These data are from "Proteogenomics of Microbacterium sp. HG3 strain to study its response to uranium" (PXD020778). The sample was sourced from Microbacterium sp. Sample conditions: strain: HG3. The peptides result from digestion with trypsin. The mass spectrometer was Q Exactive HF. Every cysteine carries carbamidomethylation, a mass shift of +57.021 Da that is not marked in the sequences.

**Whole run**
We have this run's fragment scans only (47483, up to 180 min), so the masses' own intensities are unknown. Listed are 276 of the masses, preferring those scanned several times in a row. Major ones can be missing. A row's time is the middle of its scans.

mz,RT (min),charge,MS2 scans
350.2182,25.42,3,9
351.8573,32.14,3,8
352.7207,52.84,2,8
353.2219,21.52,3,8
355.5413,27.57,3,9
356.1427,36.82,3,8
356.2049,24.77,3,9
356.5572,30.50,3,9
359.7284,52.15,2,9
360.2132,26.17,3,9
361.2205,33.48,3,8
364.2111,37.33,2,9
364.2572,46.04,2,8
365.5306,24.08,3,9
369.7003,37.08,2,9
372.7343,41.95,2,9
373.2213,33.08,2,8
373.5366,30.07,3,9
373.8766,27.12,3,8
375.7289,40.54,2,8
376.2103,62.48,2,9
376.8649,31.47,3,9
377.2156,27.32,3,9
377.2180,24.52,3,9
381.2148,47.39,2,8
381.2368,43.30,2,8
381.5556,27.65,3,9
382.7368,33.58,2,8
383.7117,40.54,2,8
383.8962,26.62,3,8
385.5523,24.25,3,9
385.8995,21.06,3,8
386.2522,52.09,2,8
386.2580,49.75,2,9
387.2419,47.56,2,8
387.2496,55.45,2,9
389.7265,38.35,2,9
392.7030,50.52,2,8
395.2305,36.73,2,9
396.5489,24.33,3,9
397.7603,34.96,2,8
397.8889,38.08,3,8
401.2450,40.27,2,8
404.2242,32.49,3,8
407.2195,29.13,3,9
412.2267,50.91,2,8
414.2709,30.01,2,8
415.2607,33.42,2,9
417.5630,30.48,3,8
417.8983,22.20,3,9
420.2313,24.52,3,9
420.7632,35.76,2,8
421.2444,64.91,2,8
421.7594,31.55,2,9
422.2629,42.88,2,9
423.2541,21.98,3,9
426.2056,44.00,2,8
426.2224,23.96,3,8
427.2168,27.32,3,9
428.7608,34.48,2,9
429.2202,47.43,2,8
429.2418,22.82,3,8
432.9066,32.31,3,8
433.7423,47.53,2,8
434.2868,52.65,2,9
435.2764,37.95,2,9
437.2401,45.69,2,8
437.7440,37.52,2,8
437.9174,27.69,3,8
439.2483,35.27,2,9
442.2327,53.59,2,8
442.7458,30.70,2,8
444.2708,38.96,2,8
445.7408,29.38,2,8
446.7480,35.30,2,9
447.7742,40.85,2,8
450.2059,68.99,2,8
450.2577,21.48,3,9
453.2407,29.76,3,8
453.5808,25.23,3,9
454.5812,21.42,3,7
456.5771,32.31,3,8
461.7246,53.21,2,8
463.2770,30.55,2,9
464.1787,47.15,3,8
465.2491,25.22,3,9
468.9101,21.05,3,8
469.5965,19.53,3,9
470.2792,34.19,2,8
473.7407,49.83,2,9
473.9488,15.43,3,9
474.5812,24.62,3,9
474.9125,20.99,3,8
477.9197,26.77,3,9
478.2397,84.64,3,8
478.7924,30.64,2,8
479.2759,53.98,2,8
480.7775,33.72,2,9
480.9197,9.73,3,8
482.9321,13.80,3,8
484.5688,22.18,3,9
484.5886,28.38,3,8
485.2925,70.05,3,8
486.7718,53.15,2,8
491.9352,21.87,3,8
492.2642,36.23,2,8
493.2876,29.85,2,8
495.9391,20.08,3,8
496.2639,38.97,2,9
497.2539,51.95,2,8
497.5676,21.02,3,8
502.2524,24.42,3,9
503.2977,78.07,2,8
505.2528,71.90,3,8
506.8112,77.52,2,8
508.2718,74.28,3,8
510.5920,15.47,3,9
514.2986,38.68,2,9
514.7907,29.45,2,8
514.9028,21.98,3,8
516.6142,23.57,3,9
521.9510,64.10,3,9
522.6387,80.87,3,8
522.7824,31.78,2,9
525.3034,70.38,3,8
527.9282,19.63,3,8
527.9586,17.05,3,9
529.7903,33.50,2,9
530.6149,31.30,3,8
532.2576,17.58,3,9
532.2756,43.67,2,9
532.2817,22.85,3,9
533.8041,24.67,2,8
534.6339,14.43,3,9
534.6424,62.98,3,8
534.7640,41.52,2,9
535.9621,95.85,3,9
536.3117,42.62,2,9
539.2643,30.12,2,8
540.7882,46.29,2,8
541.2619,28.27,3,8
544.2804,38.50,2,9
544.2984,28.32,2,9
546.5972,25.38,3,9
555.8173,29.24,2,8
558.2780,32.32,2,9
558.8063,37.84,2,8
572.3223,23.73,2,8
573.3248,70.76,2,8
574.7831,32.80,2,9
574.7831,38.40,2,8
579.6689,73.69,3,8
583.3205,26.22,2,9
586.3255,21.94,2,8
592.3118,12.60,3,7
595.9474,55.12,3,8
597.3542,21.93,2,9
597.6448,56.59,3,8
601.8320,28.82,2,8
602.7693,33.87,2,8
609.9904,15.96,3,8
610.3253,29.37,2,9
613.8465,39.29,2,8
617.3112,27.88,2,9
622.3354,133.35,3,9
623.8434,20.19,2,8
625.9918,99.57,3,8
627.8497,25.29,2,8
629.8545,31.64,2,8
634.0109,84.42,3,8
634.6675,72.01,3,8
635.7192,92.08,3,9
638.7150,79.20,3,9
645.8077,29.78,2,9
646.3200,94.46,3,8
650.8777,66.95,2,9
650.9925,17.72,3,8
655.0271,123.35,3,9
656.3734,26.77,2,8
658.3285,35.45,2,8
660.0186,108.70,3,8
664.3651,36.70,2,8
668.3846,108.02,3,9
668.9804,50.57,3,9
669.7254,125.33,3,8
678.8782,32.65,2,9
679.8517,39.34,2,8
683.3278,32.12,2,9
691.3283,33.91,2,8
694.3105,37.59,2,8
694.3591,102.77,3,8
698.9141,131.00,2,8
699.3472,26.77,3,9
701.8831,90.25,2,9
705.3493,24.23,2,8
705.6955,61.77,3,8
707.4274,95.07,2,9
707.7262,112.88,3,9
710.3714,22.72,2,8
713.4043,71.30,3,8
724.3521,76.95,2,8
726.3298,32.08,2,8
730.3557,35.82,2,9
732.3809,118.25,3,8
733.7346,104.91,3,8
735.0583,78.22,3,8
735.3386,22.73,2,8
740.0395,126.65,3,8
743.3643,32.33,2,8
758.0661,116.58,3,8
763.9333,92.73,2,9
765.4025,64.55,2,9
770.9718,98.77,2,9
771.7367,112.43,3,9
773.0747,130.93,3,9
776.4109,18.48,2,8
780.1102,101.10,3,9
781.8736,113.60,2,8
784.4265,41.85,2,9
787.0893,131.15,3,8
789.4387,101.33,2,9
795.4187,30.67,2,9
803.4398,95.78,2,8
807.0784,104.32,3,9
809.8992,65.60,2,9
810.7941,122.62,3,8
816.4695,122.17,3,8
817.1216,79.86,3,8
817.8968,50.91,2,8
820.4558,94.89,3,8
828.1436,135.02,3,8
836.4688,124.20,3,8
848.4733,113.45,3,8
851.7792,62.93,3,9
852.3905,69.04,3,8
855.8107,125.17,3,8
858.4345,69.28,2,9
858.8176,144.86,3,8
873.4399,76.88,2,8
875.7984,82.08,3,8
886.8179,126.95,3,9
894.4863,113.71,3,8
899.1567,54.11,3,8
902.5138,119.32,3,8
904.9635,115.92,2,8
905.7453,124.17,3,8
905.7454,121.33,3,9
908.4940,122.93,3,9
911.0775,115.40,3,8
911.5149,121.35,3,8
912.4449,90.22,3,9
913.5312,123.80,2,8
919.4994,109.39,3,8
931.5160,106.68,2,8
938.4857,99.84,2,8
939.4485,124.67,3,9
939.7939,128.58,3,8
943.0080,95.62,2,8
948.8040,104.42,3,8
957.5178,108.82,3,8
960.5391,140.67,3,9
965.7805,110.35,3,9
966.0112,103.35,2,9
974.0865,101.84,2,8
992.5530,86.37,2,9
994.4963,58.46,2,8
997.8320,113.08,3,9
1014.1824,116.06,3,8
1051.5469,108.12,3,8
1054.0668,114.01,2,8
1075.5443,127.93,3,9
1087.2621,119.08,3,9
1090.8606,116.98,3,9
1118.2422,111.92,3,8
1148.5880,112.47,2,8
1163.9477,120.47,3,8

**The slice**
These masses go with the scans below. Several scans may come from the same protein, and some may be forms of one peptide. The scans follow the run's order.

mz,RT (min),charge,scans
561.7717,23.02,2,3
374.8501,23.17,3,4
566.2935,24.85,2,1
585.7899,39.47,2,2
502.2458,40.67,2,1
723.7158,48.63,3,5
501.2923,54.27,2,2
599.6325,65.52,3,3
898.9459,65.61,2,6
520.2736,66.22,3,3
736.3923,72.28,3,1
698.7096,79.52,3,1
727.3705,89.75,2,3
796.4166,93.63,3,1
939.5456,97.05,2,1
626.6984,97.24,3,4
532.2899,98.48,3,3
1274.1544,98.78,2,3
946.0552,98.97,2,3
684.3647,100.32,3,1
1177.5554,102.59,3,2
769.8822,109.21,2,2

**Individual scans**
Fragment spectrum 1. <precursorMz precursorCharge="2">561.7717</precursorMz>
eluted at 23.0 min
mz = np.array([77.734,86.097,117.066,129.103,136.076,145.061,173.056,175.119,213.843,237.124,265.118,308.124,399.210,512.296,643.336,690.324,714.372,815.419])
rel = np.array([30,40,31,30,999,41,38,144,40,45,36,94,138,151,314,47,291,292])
Top candidate: SGYTAMLSHR (0.99)
From: Phosphopyruvate hydratase (eno, A0ACD4B373, Microbacterium maritypicum)
Peak labels: [(86.097, "immonium L/I"), (117.066, "a2"), (136.076, "immonium Y"), (145.061, "b2"), (175.119, "y1"), (237.124, "internal YT-CO"), (265.118, "internal YT"), (308.124, "b3"), (399.210, "y3"), (512.296, "y4"), (643.336, "y5"), (714.372, "y6"), (815.419, "y7")]

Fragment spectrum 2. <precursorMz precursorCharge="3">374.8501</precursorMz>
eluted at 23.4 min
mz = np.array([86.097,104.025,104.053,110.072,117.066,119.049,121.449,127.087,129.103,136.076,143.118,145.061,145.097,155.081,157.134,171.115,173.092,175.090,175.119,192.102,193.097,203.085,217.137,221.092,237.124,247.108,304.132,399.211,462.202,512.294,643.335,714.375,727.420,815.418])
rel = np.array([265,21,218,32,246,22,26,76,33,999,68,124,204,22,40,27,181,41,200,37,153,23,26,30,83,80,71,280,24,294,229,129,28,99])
The same neutral mass as scan 1, at another charge and at about the same time. Shared peaks include scan 1's b2, y1, y3, y4, y5, y6 and y7.
Top candidate: SGYTAMLSHR (0.99)
From: Phosphopyruvate hydratase (eno, A0ACD4B373, Microbacterium maritypicum)
Peak labels: [(86.097, "immonium L/I"), (104.053, "immonium M"), (110.072, "immonium H"), (117.066, "a2"), (136.076, "immonium Y"), (145.061, "b2"), (145.097, "internal TA-CO"), (155.081, "internal TA-H2O"), (173.092, "internal TA"), (175.090, "internal AM-CO"), (175.119, "y1"), (193.097, "internal GY-CO"), (203.085, "internal AM"), (221.092, "internal GY"), (304.132, "internal TAM"), (399.211, "y3"), (462.202, "b5-H2O"), (512.294, "y4"), (643.335, "y5"), (714.375, "y6"), (815.418, "y7")]

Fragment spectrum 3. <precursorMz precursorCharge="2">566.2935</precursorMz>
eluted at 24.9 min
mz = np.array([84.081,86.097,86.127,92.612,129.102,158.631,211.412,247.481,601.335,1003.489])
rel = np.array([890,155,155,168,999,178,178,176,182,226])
Top candidate: KTWDSLPER (0.90)
From: Dihydrofolate reductase (PWF71_09595, A0AAJ5SHK0, Microbacterium maritypicum)
Peak labels: [(84.081, "immonium K-NH3"), (86.097, "immonium L/I"), (601.335, "y5"), (1003.489, "y8")]

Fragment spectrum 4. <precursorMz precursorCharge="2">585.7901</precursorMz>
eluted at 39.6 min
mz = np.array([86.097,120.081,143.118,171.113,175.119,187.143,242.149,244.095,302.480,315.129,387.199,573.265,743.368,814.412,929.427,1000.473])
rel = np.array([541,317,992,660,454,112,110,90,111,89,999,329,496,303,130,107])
Top candidate: GLADAGLADPDR (0.99)
Peak labels: [(86.097, "immonium L/I"), (143.118, "a2"), (171.113, "b2"), (175.119, "y1"), (242.149, "b3"), (244.095, "internal DAG"), (315.129, "internal ADAG"), (387.199, "y3"), (573.265, "y5"), (743.368, "y7"), (814.412, "y8"), (929.427, "y9"), (1000.473, "y10")]

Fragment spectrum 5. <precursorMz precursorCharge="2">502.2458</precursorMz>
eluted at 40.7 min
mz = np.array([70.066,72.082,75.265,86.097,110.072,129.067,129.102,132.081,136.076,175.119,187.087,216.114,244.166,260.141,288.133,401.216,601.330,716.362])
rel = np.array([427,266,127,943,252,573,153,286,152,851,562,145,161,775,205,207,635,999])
Top candidate: TWDSLPER (0.99)
From: Dihydrofolate reductase (PWF71_09595, A0AAJ5SHK0, Microbacterium maritypicum)
Peak labels: [(70.066, "immonium P"), (86.097, "immonium L/I"), (175.119, "y1"), (260.141, "a2"), (288.133, "b2"), (401.216, "y3"), (601.330, "y5"), (716.362, "y6")]

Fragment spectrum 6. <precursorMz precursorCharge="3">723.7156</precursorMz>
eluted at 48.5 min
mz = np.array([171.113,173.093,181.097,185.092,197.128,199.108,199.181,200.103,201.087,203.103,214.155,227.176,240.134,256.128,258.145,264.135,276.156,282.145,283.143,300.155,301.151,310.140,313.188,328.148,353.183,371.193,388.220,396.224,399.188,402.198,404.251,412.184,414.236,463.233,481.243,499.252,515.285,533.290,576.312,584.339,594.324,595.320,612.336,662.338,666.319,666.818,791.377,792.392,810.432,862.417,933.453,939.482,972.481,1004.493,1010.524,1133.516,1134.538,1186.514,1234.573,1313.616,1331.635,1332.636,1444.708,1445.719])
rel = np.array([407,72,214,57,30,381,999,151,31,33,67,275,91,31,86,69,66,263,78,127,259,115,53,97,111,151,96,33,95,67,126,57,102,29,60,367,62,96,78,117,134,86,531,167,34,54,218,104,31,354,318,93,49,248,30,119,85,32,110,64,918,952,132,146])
Top candidate: ILPTTAQLPTEAAAEEEKEK (0.99)
Peak labels: [(171.113, "internal PT-CO"), (173.093, "internal TA"), (181.097, "internal PT-H2O"), (185.092, "internal TT-H2O"), (199.108, "internal PT"), (199.181, "a2"), (200.103, "internal AQ"), (201.087, "internal EA"), (203.103, "internal TT"), (227.176, "b2"), (258.145, "y2-H2O"), (276.156, "y2"), (282.145, "internal PTT-H2O"), (300.155, "internal PTT"), (301.151, "internal TAQ"), (310.140, "internal PTE-H2O"), (313.188, "internal AQL"), (328.148, "internal PTE"), (371.193, "internal PTTA"), (399.188, "internal PTEA"), (402.198, "internal TTAQ"), (404.251, "y3"), (414.236, "internal TAQL"), (499.252, "internal PTTAQ"), (515.285, "y4-H2O"), (533.290, "y4"), (612.336, "internal PTTAQL"), (662.338, "y5"), (666.319, "y12++"), (666.818, "y12++ isotope"), (791.377, "y6"), (862.417, "y7"), (933.453, "y8"), (1004.493, "y9"), (1133.516, "y10"), (1234.573, "y11"), (1313.616, "y12-H2O"), (1331.635, "y12"), (1332.636, "y12 isotope"), (1444.708, "y13"), (1445.719, "y13 isotope")]

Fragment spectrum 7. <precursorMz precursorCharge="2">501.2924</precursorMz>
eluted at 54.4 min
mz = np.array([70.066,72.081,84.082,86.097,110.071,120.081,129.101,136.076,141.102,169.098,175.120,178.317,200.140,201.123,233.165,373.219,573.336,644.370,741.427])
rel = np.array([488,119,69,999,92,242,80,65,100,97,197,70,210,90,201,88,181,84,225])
Top candidate: LFPASLPTR (0.90)
From: Permease (PWF71_16760, A0AAJ6ANP6, Microbacterium maritypicum)
Peak labels: [(70.066, "immonium P"), (86.097, "immonium L/I"), (120.081, "immonium F"), (141.102, "internal PA-CO"), (169.098, "internal PA"), (175.120, "y1"), (201.123, "internal SL"), (233.165, "a2"), (373.219, "y3"), (573.336, "y5"), (644.370, "y6"), (741.427, "y7")]

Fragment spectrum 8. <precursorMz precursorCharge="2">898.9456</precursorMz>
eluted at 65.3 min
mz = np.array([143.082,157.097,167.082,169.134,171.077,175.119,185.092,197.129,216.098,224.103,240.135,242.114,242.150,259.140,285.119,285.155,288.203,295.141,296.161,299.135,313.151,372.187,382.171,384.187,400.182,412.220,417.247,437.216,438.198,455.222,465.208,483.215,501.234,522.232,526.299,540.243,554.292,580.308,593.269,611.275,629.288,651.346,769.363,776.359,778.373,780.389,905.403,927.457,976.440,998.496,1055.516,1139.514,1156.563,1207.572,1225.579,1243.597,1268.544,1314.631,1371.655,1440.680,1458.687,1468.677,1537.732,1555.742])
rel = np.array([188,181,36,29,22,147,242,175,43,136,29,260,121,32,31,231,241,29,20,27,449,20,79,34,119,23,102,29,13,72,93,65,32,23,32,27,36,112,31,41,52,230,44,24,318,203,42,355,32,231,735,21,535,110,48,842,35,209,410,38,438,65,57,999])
Top candidate: AAVPSGASTGAFEAYELR (0.99)
From: Phosphopyruvate hydratase (eno, A0ACD4B373, Microbacterium maritypicum)
Peak labels: [(143.082, "b2"), (157.097, "internal PS-CO"), (167.082, "internal PS-H2O"), (169.134, "internal VP-CO"), (175.119, "y1"), (185.092, "internal PS"), (197.129, "internal VP"), (216.098, "internal SGA"), (224.103, "internal PSG-H2O"), (242.114, "internal PSG"), (242.150, "b3"), (288.203, "y2"), (313.151, "internal PSGA"), (400.182, "internal PSGAS"), (417.247, "y3"), (501.234, "internal PSGAST"), (526.299, "a7"), (554.292, "b7"), (580.308, "y4"), (651.346, "y5"), (769.363, "y15-H2O++"), (778.373, "y15++"), (780.389, "y6"), (927.457, "y7"), (998.496, "y8"), (1055.516, "y9"), (1156.563, "y10"), (1225.579, "y11-H2O"), (1243.597, "y11"), (1314.631, "y12"), (1371.655, "y13"), (1440.680, "y14-H2O"), (1458.687, "y14"), (1537.732, "y15-H2O"), (1555.742, "y15")]

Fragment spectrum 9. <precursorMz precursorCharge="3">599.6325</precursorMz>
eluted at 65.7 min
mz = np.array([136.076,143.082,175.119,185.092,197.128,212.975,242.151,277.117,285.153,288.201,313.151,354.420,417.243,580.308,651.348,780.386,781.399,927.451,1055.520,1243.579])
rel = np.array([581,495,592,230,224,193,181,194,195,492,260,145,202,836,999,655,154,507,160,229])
The same neutral mass as scan 8, in a different charge state and at about the same time. The peaks in common include scan 8's y2, y3, y4, y5, y6, y7, y9 and y11.
Top candidate: AAVPSGASTGAFEAYELR (0.99)
From: Phosphopyruvate hydratase (eno, A0ACD4B373, Microbacterium maritypicum)
Peak labels: [(136.076, "immonium Y"), (143.082, "b2"), (175.119, "y1"), (185.092, "internal PS"), (197.128, "internal VP"), (242.151, "b3"), (277.117, "internal FE"), (288.201, "y2"), (313.151, "internal PSGA"), (417.243, "y3"), (580.308, "y4"), (651.348, "y5"), (780.386, "y6"), (781.399, "b10-H2O"), (927.451, "y7"), (1055.520, "y9"), (1243.579, "y11")]

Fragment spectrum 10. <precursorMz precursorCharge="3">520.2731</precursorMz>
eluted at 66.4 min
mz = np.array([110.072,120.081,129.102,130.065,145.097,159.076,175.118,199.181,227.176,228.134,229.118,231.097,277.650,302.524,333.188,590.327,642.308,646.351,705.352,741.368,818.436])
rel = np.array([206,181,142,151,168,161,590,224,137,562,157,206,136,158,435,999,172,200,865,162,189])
Top candidate: VQIADDVIDGSISAR (0.90)
From: ATP synthase subunit delta (atpH, A0AAD3ZZS2, Microbacterium maritypicum)
Peak labels: [(159.076, "internal SA"), (175.118, "y1"), (228.134, "b2"), (229.118, "internal ID"), (333.188, "y3"), (590.327, "y6"), (642.308, "b6"), (705.352, "y7"), (741.368, "b7"), (818.436, "y8")]

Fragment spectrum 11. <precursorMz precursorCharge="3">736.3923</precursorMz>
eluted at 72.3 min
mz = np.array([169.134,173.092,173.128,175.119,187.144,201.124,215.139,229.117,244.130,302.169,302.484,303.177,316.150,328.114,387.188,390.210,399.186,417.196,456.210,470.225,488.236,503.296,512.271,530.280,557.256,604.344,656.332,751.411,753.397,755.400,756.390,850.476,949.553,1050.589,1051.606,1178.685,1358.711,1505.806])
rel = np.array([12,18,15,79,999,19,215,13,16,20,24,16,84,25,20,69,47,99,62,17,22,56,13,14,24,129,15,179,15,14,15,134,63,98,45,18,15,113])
Top candidate: TISDIATPDDKTVVFTLSQR (0.99)
Peak labels: [(173.092, "internal AT"), (173.128, "internal IS-CO"), (175.119, "y1"), (187.144, "a2"), (201.124, "internal IS"), (215.139, "b2"), (229.117, "internal DI"), (244.130, "internal DK"), (302.169, "b3"), (303.177, "y2"), (316.150, "internal ISD"), (328.114, "internal PDD"), (387.188, "internal SDIA"), (390.210, "y3"), (399.186, "b4-H2O"), (417.196, "b4"), (456.210, "internal PDDK"), (503.296, "y4"), (512.271, "b5-H2O"), (530.280, "b5"), (557.256, "internal PDDKT"), (604.344, "y5"), (751.411, "y6"), (753.397, "y13++"), (850.476, "y7"), (949.553, "y8"), (1050.589, "y9"), (1178.685, "y10"), (1505.806, "y13")]

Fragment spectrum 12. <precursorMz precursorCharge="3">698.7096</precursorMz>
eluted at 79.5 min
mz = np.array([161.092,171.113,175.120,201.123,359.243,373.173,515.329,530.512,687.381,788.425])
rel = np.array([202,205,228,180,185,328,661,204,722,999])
Top candidate: STTTIVTFPTGTVTGDGVIAR (0.90)
Peak labels: [(161.092, "a2"), (175.120, "y1"), (201.123, "internal VT"), (359.243, "y3"), (373.173, "b4-H2O"), (515.329, "y5"), (687.381, "y7"), (788.425, "y8")]

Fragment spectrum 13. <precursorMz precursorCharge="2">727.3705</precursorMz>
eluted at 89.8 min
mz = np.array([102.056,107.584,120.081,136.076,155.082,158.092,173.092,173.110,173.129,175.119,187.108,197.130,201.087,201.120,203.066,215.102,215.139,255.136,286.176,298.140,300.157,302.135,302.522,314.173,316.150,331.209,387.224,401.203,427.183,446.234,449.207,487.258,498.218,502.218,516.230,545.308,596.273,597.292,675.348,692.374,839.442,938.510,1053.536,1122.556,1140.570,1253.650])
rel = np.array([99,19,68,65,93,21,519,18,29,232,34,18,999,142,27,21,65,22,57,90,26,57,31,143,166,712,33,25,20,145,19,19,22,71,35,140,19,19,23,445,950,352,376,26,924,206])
Top candidate: AEISDVFFVDGVR (0.99)
From: Thiolase family protein (NMQ05_08500, A0ACD4BAB6, Microbacterium maritypicum)
Peak labels: [(102.056, "immonium E"), (120.081, "immonium F"), (158.092, "y1-NH3"), (173.092, "a2"), (175.119, "y1"), (187.108, "internal DV-CO"), (201.087, "b2"), (203.066, "internal SD"), (215.102, "internal DV"), (286.176, "a3"), (298.140, "internal ISD-H2O"), (302.135, "internal SDV"), (314.173, "b3"), (316.150, "internal ISD"), (331.209, "y3"), (401.203, "b4"), (446.234, "y4"), (449.207, "internal SDVF"), (498.218, "b5-H2O"), (516.230, "b5"), (545.308, "y5"), (597.292, "b6-H2O"), (675.348, "y6-NH3"), (692.374, "y6"), (839.442, "y7"), (938.510, "y8"), (1053.536, "y9"), (1122.556, "y10-H2O"), (1140.570, "y10"), (1253.650, "y11")]

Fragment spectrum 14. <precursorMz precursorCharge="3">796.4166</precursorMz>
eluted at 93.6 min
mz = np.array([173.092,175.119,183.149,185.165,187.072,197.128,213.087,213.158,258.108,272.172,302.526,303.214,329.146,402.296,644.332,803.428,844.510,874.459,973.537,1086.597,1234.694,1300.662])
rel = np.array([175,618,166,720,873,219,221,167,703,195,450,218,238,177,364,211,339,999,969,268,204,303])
Top candidate: no peptide assigned

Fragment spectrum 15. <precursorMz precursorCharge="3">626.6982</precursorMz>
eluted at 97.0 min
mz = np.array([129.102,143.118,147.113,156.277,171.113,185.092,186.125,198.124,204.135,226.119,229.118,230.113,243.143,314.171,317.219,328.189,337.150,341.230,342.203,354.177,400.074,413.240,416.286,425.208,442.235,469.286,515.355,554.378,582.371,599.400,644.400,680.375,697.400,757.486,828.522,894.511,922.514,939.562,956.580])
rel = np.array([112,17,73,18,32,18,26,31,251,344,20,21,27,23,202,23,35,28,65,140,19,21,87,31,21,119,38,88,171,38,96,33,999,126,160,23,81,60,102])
Top candidate: RALAGLDPQQALEVVLGK (0.99)
Peak labels: [(129.102, "y1-H2O"), (143.118, "internal GL-CO"), (147.113, "y1"), (171.113, "internal GL"), (186.125, "y2-H2O"), (198.124, "b4-NH3++"), (204.135, "y2"), (226.119, "internal PQ"), (229.118, "internal LD"), (314.171, "internal ALE"), (317.219, "y3"), (328.189, "internal EVV"), (341.230, "b3"), (342.203, "internal LEV"), (354.177, "internal PQQ"), (413.240, "internal ALEV"), (416.286, "y4"), (469.286, "b5"), (515.355, "y5"), (554.378, "a6"), (582.371, "b6"), (644.400, "y6"), (680.375, "b7-NH3"), (697.400, "b7"), (757.486, "y7"), (828.522, "y8"), (894.511, "a9"), (922.514, "b9"), (939.562, "y9-NH3"), (956.580, "y9")]

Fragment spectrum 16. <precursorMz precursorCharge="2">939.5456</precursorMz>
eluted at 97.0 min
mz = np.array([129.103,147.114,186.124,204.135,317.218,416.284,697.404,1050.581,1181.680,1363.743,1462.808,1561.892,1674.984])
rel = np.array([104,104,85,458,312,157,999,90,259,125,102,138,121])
The same neutral mass as scan 15, in a different charge state and at about the same time. Shared peaks include scan 15's b7, y1, y2, y3 and y4.
Top candidate: RALAGLDPQQALEVVLGK (0.90)
Peak labels: [(129.103, "y1-H2O"), (147.114, "y1"), (186.124, "y2-H2O"), (204.135, "y2"), (317.218, "y3"), (416.284, "y4"), (697.404, "b7"), (1050.581, "b10"), (1181.680, "y11"), (1363.743, "b13"), (1462.808, "b14"), (1561.892, "b15"), (1674.984, "b16")]

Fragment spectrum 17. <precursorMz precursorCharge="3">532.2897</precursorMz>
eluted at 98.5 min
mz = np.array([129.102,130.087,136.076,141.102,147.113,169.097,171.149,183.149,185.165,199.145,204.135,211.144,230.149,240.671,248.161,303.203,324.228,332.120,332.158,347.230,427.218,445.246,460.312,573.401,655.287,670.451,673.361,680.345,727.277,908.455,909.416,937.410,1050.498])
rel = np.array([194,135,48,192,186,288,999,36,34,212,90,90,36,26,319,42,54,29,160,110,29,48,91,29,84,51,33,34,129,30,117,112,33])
Top candidate: no peptide assigned

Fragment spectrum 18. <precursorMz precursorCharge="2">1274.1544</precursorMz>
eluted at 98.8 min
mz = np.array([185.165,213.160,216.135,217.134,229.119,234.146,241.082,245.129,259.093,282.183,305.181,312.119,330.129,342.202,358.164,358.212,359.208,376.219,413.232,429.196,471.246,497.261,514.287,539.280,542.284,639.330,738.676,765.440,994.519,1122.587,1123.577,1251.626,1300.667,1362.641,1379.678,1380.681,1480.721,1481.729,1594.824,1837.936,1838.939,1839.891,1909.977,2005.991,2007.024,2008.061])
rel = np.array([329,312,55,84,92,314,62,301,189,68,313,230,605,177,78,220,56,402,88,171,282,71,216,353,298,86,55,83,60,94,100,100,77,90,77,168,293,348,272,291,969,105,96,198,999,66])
Top candidate: LVEEAPAPFLTQEQNDLLYAASK (0.99)
Peak labels: [(185.165, "a2"), (213.160, "b2"), (216.135, "y2-H2O"), (217.134, "internal PF-CO"), (229.119, "internal VE"), (234.146, "y2"), (241.082, "internal EE-H2O"), (245.129, "internal PF"), (259.093, "internal EE"), (305.181, "y3"), (312.119, "internal EEA-H2O"), (330.129, "internal EEA"), (342.202, "b3"), (358.164, "internal VEE"), (358.212, "y4-H2O"), (376.219, "y4"), (429.196, "internal VEEA"), (471.246, "b4"), (514.287, "a5"), (539.280, "y5"), (542.284, "b5"), (639.330, "b6"), (765.440, "y7"), (994.519, "y9"), (1122.587, "y10"), (1251.626, "y11"), (1362.641, "y12-NH3"), (1379.678, "y12"), (1480.721, "y13"), (1481.729, "y13 isotope"), (1837.936, "y16"), (2005.991, "y18")]

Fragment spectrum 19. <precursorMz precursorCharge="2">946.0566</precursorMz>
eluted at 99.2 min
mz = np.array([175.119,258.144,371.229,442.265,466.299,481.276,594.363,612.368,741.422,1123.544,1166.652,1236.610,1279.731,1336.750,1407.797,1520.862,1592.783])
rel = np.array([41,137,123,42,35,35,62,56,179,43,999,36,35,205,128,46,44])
Top candidate: SVAILAGLPQTVPGLAVER (0.90)
From: Thiolase family protein (NMQ05_08500, A0ACD4BAB6, Microbacterium maritypicum)
Peak labels: [(175.119, "y1"), (258.144, "b3"), (371.229, "b4"), (466.299, "b5-H2O"), (594.363, "b7-H2O"), (612.368, "b7"), (741.422, "y7"), (1166.652, "y11"), (1279.731, "y12"), (1336.750, "y13"), (1407.797, "y14"), (1520.862, "y15")]

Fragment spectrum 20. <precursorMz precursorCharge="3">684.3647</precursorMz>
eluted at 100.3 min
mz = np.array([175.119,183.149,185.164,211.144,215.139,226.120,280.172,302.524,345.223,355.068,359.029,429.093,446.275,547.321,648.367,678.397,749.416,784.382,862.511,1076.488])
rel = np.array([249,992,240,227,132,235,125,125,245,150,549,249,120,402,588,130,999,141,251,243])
Top candidate: VLDEQQAYELLTTTTIGR (0.90)
Peak labels: [(175.119, "y1"), (185.164, "a2"), (215.139, "internal LT"), (345.223, "y3"), (446.275, "y4"), (547.321, "y5"), (648.367, "y6"), (749.416, "y7"), (784.382, "b7"), (1076.488, "b9")]

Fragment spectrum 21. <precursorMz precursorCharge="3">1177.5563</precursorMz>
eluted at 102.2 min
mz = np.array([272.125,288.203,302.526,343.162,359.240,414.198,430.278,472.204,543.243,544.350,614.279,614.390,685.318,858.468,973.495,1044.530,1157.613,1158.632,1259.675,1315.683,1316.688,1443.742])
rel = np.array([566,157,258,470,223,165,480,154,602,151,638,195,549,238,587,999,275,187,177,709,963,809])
Top candidate: none found

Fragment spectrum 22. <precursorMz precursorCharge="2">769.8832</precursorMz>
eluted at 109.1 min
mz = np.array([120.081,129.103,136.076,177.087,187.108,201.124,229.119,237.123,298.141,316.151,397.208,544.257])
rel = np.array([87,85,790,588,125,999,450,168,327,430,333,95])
Top candidate: DISVEIVNVETYTG (0.90)
Peak labels: [(136.076, "immonium Y"), (177.087, "y2"), (187.108, "internal SV"), (201.124, "a2"), (229.119, "b2"), (298.141, "b3-H2O"), (316.151, "b3"), (397.208, "b4-H2O"), (544.257, "b5")]

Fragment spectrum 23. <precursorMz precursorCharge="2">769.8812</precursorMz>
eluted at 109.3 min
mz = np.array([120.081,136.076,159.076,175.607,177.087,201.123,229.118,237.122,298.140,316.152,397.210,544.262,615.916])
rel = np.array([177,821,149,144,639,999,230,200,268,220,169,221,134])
The same precursor as scan 22 and at about the same time. The peaks in common include scan 22's b2, b3, b5 and y2.
Top candidate: DISVEIVNVETYTG (0.90)
Peak labels: [(136.076, "immonium Y"), (159.076, "y2-H2O"), (177.087, "y2"), (201.123, "a2"), (229.118, "b2"), (298.140, "b3-H2O"), (316.152, "b3"), (397.210, "b4-H2O"), (544.262, "b5")]

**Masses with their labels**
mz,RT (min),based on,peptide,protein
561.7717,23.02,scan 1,SGYTAMLSHR,eno
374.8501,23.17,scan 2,SGYTAMLSHR,eno
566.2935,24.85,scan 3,KTWDSLPER,Dihydrofolate reductase (A0AAJ5SHK0)
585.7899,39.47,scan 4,GLADAGLADPDR,-
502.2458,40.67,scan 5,TWDSLPER,Dihydrofolate reductase (A0AAJ5SHK0)
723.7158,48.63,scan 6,ILPTTAQLPTEAAAEEEKEK,-
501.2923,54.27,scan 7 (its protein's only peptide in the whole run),LFPASLPTR,Permease (A0AAJ6ANP6) (rests on one peptide)
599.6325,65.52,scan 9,AAVPSGASTGAFEAYELR,eno
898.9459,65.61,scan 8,AAVPSGASTGAFEAYELR,eno
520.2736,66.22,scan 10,VQIADDVIDGSISAR,atpH
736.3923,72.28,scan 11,TISDIATPDDKTVVFTLSQR,-
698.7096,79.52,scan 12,STTTIVTFPTGTVTGDGVIAR,-
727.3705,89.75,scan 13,AEISDVFFVDGVR,Thiolase family protein (A0ACD4BAB6)
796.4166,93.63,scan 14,no label,-
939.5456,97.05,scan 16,RALAGLDPQQALEVVLGK,-
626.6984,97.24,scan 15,RALAGLDPQQALEVVLGK,-
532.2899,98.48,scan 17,no label,-
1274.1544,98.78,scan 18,LVEEAPAPFLTQEQNDLLYAASK,-
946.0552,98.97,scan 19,SVAILAGLPQTVPGLAVER,Thiolase family protein (A0ACD4BAB6)
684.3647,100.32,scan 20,VLDEQQAYELLTTTTIGR,-
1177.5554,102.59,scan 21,no label,-
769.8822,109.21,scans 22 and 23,DISVEIVNVETYTG,-

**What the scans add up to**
- Scans 1, 2, 8 and 9: 2 peptides of Phosphopyruvate hydratase (eno, A0ACD4B373, Microbacterium maritypicum). These scans cover residues 35-52 and 355-364 of its 426 residues.
- Scans 3 and 5: 2 peptides of Dihydrofolate reductase (PWF71_09595, A0AAJ5SHK0, Microbacterium maritypicum). These scans cover residues 47-55 of its 158 residues.
- Scans 13 and 19: 2 peptides of Thiolase family protein (NMQ05_08500, A0ACD4BAB6, Microbacterium maritypicum). These scans cover residues 2-14 and 75-93 of its 401 residues.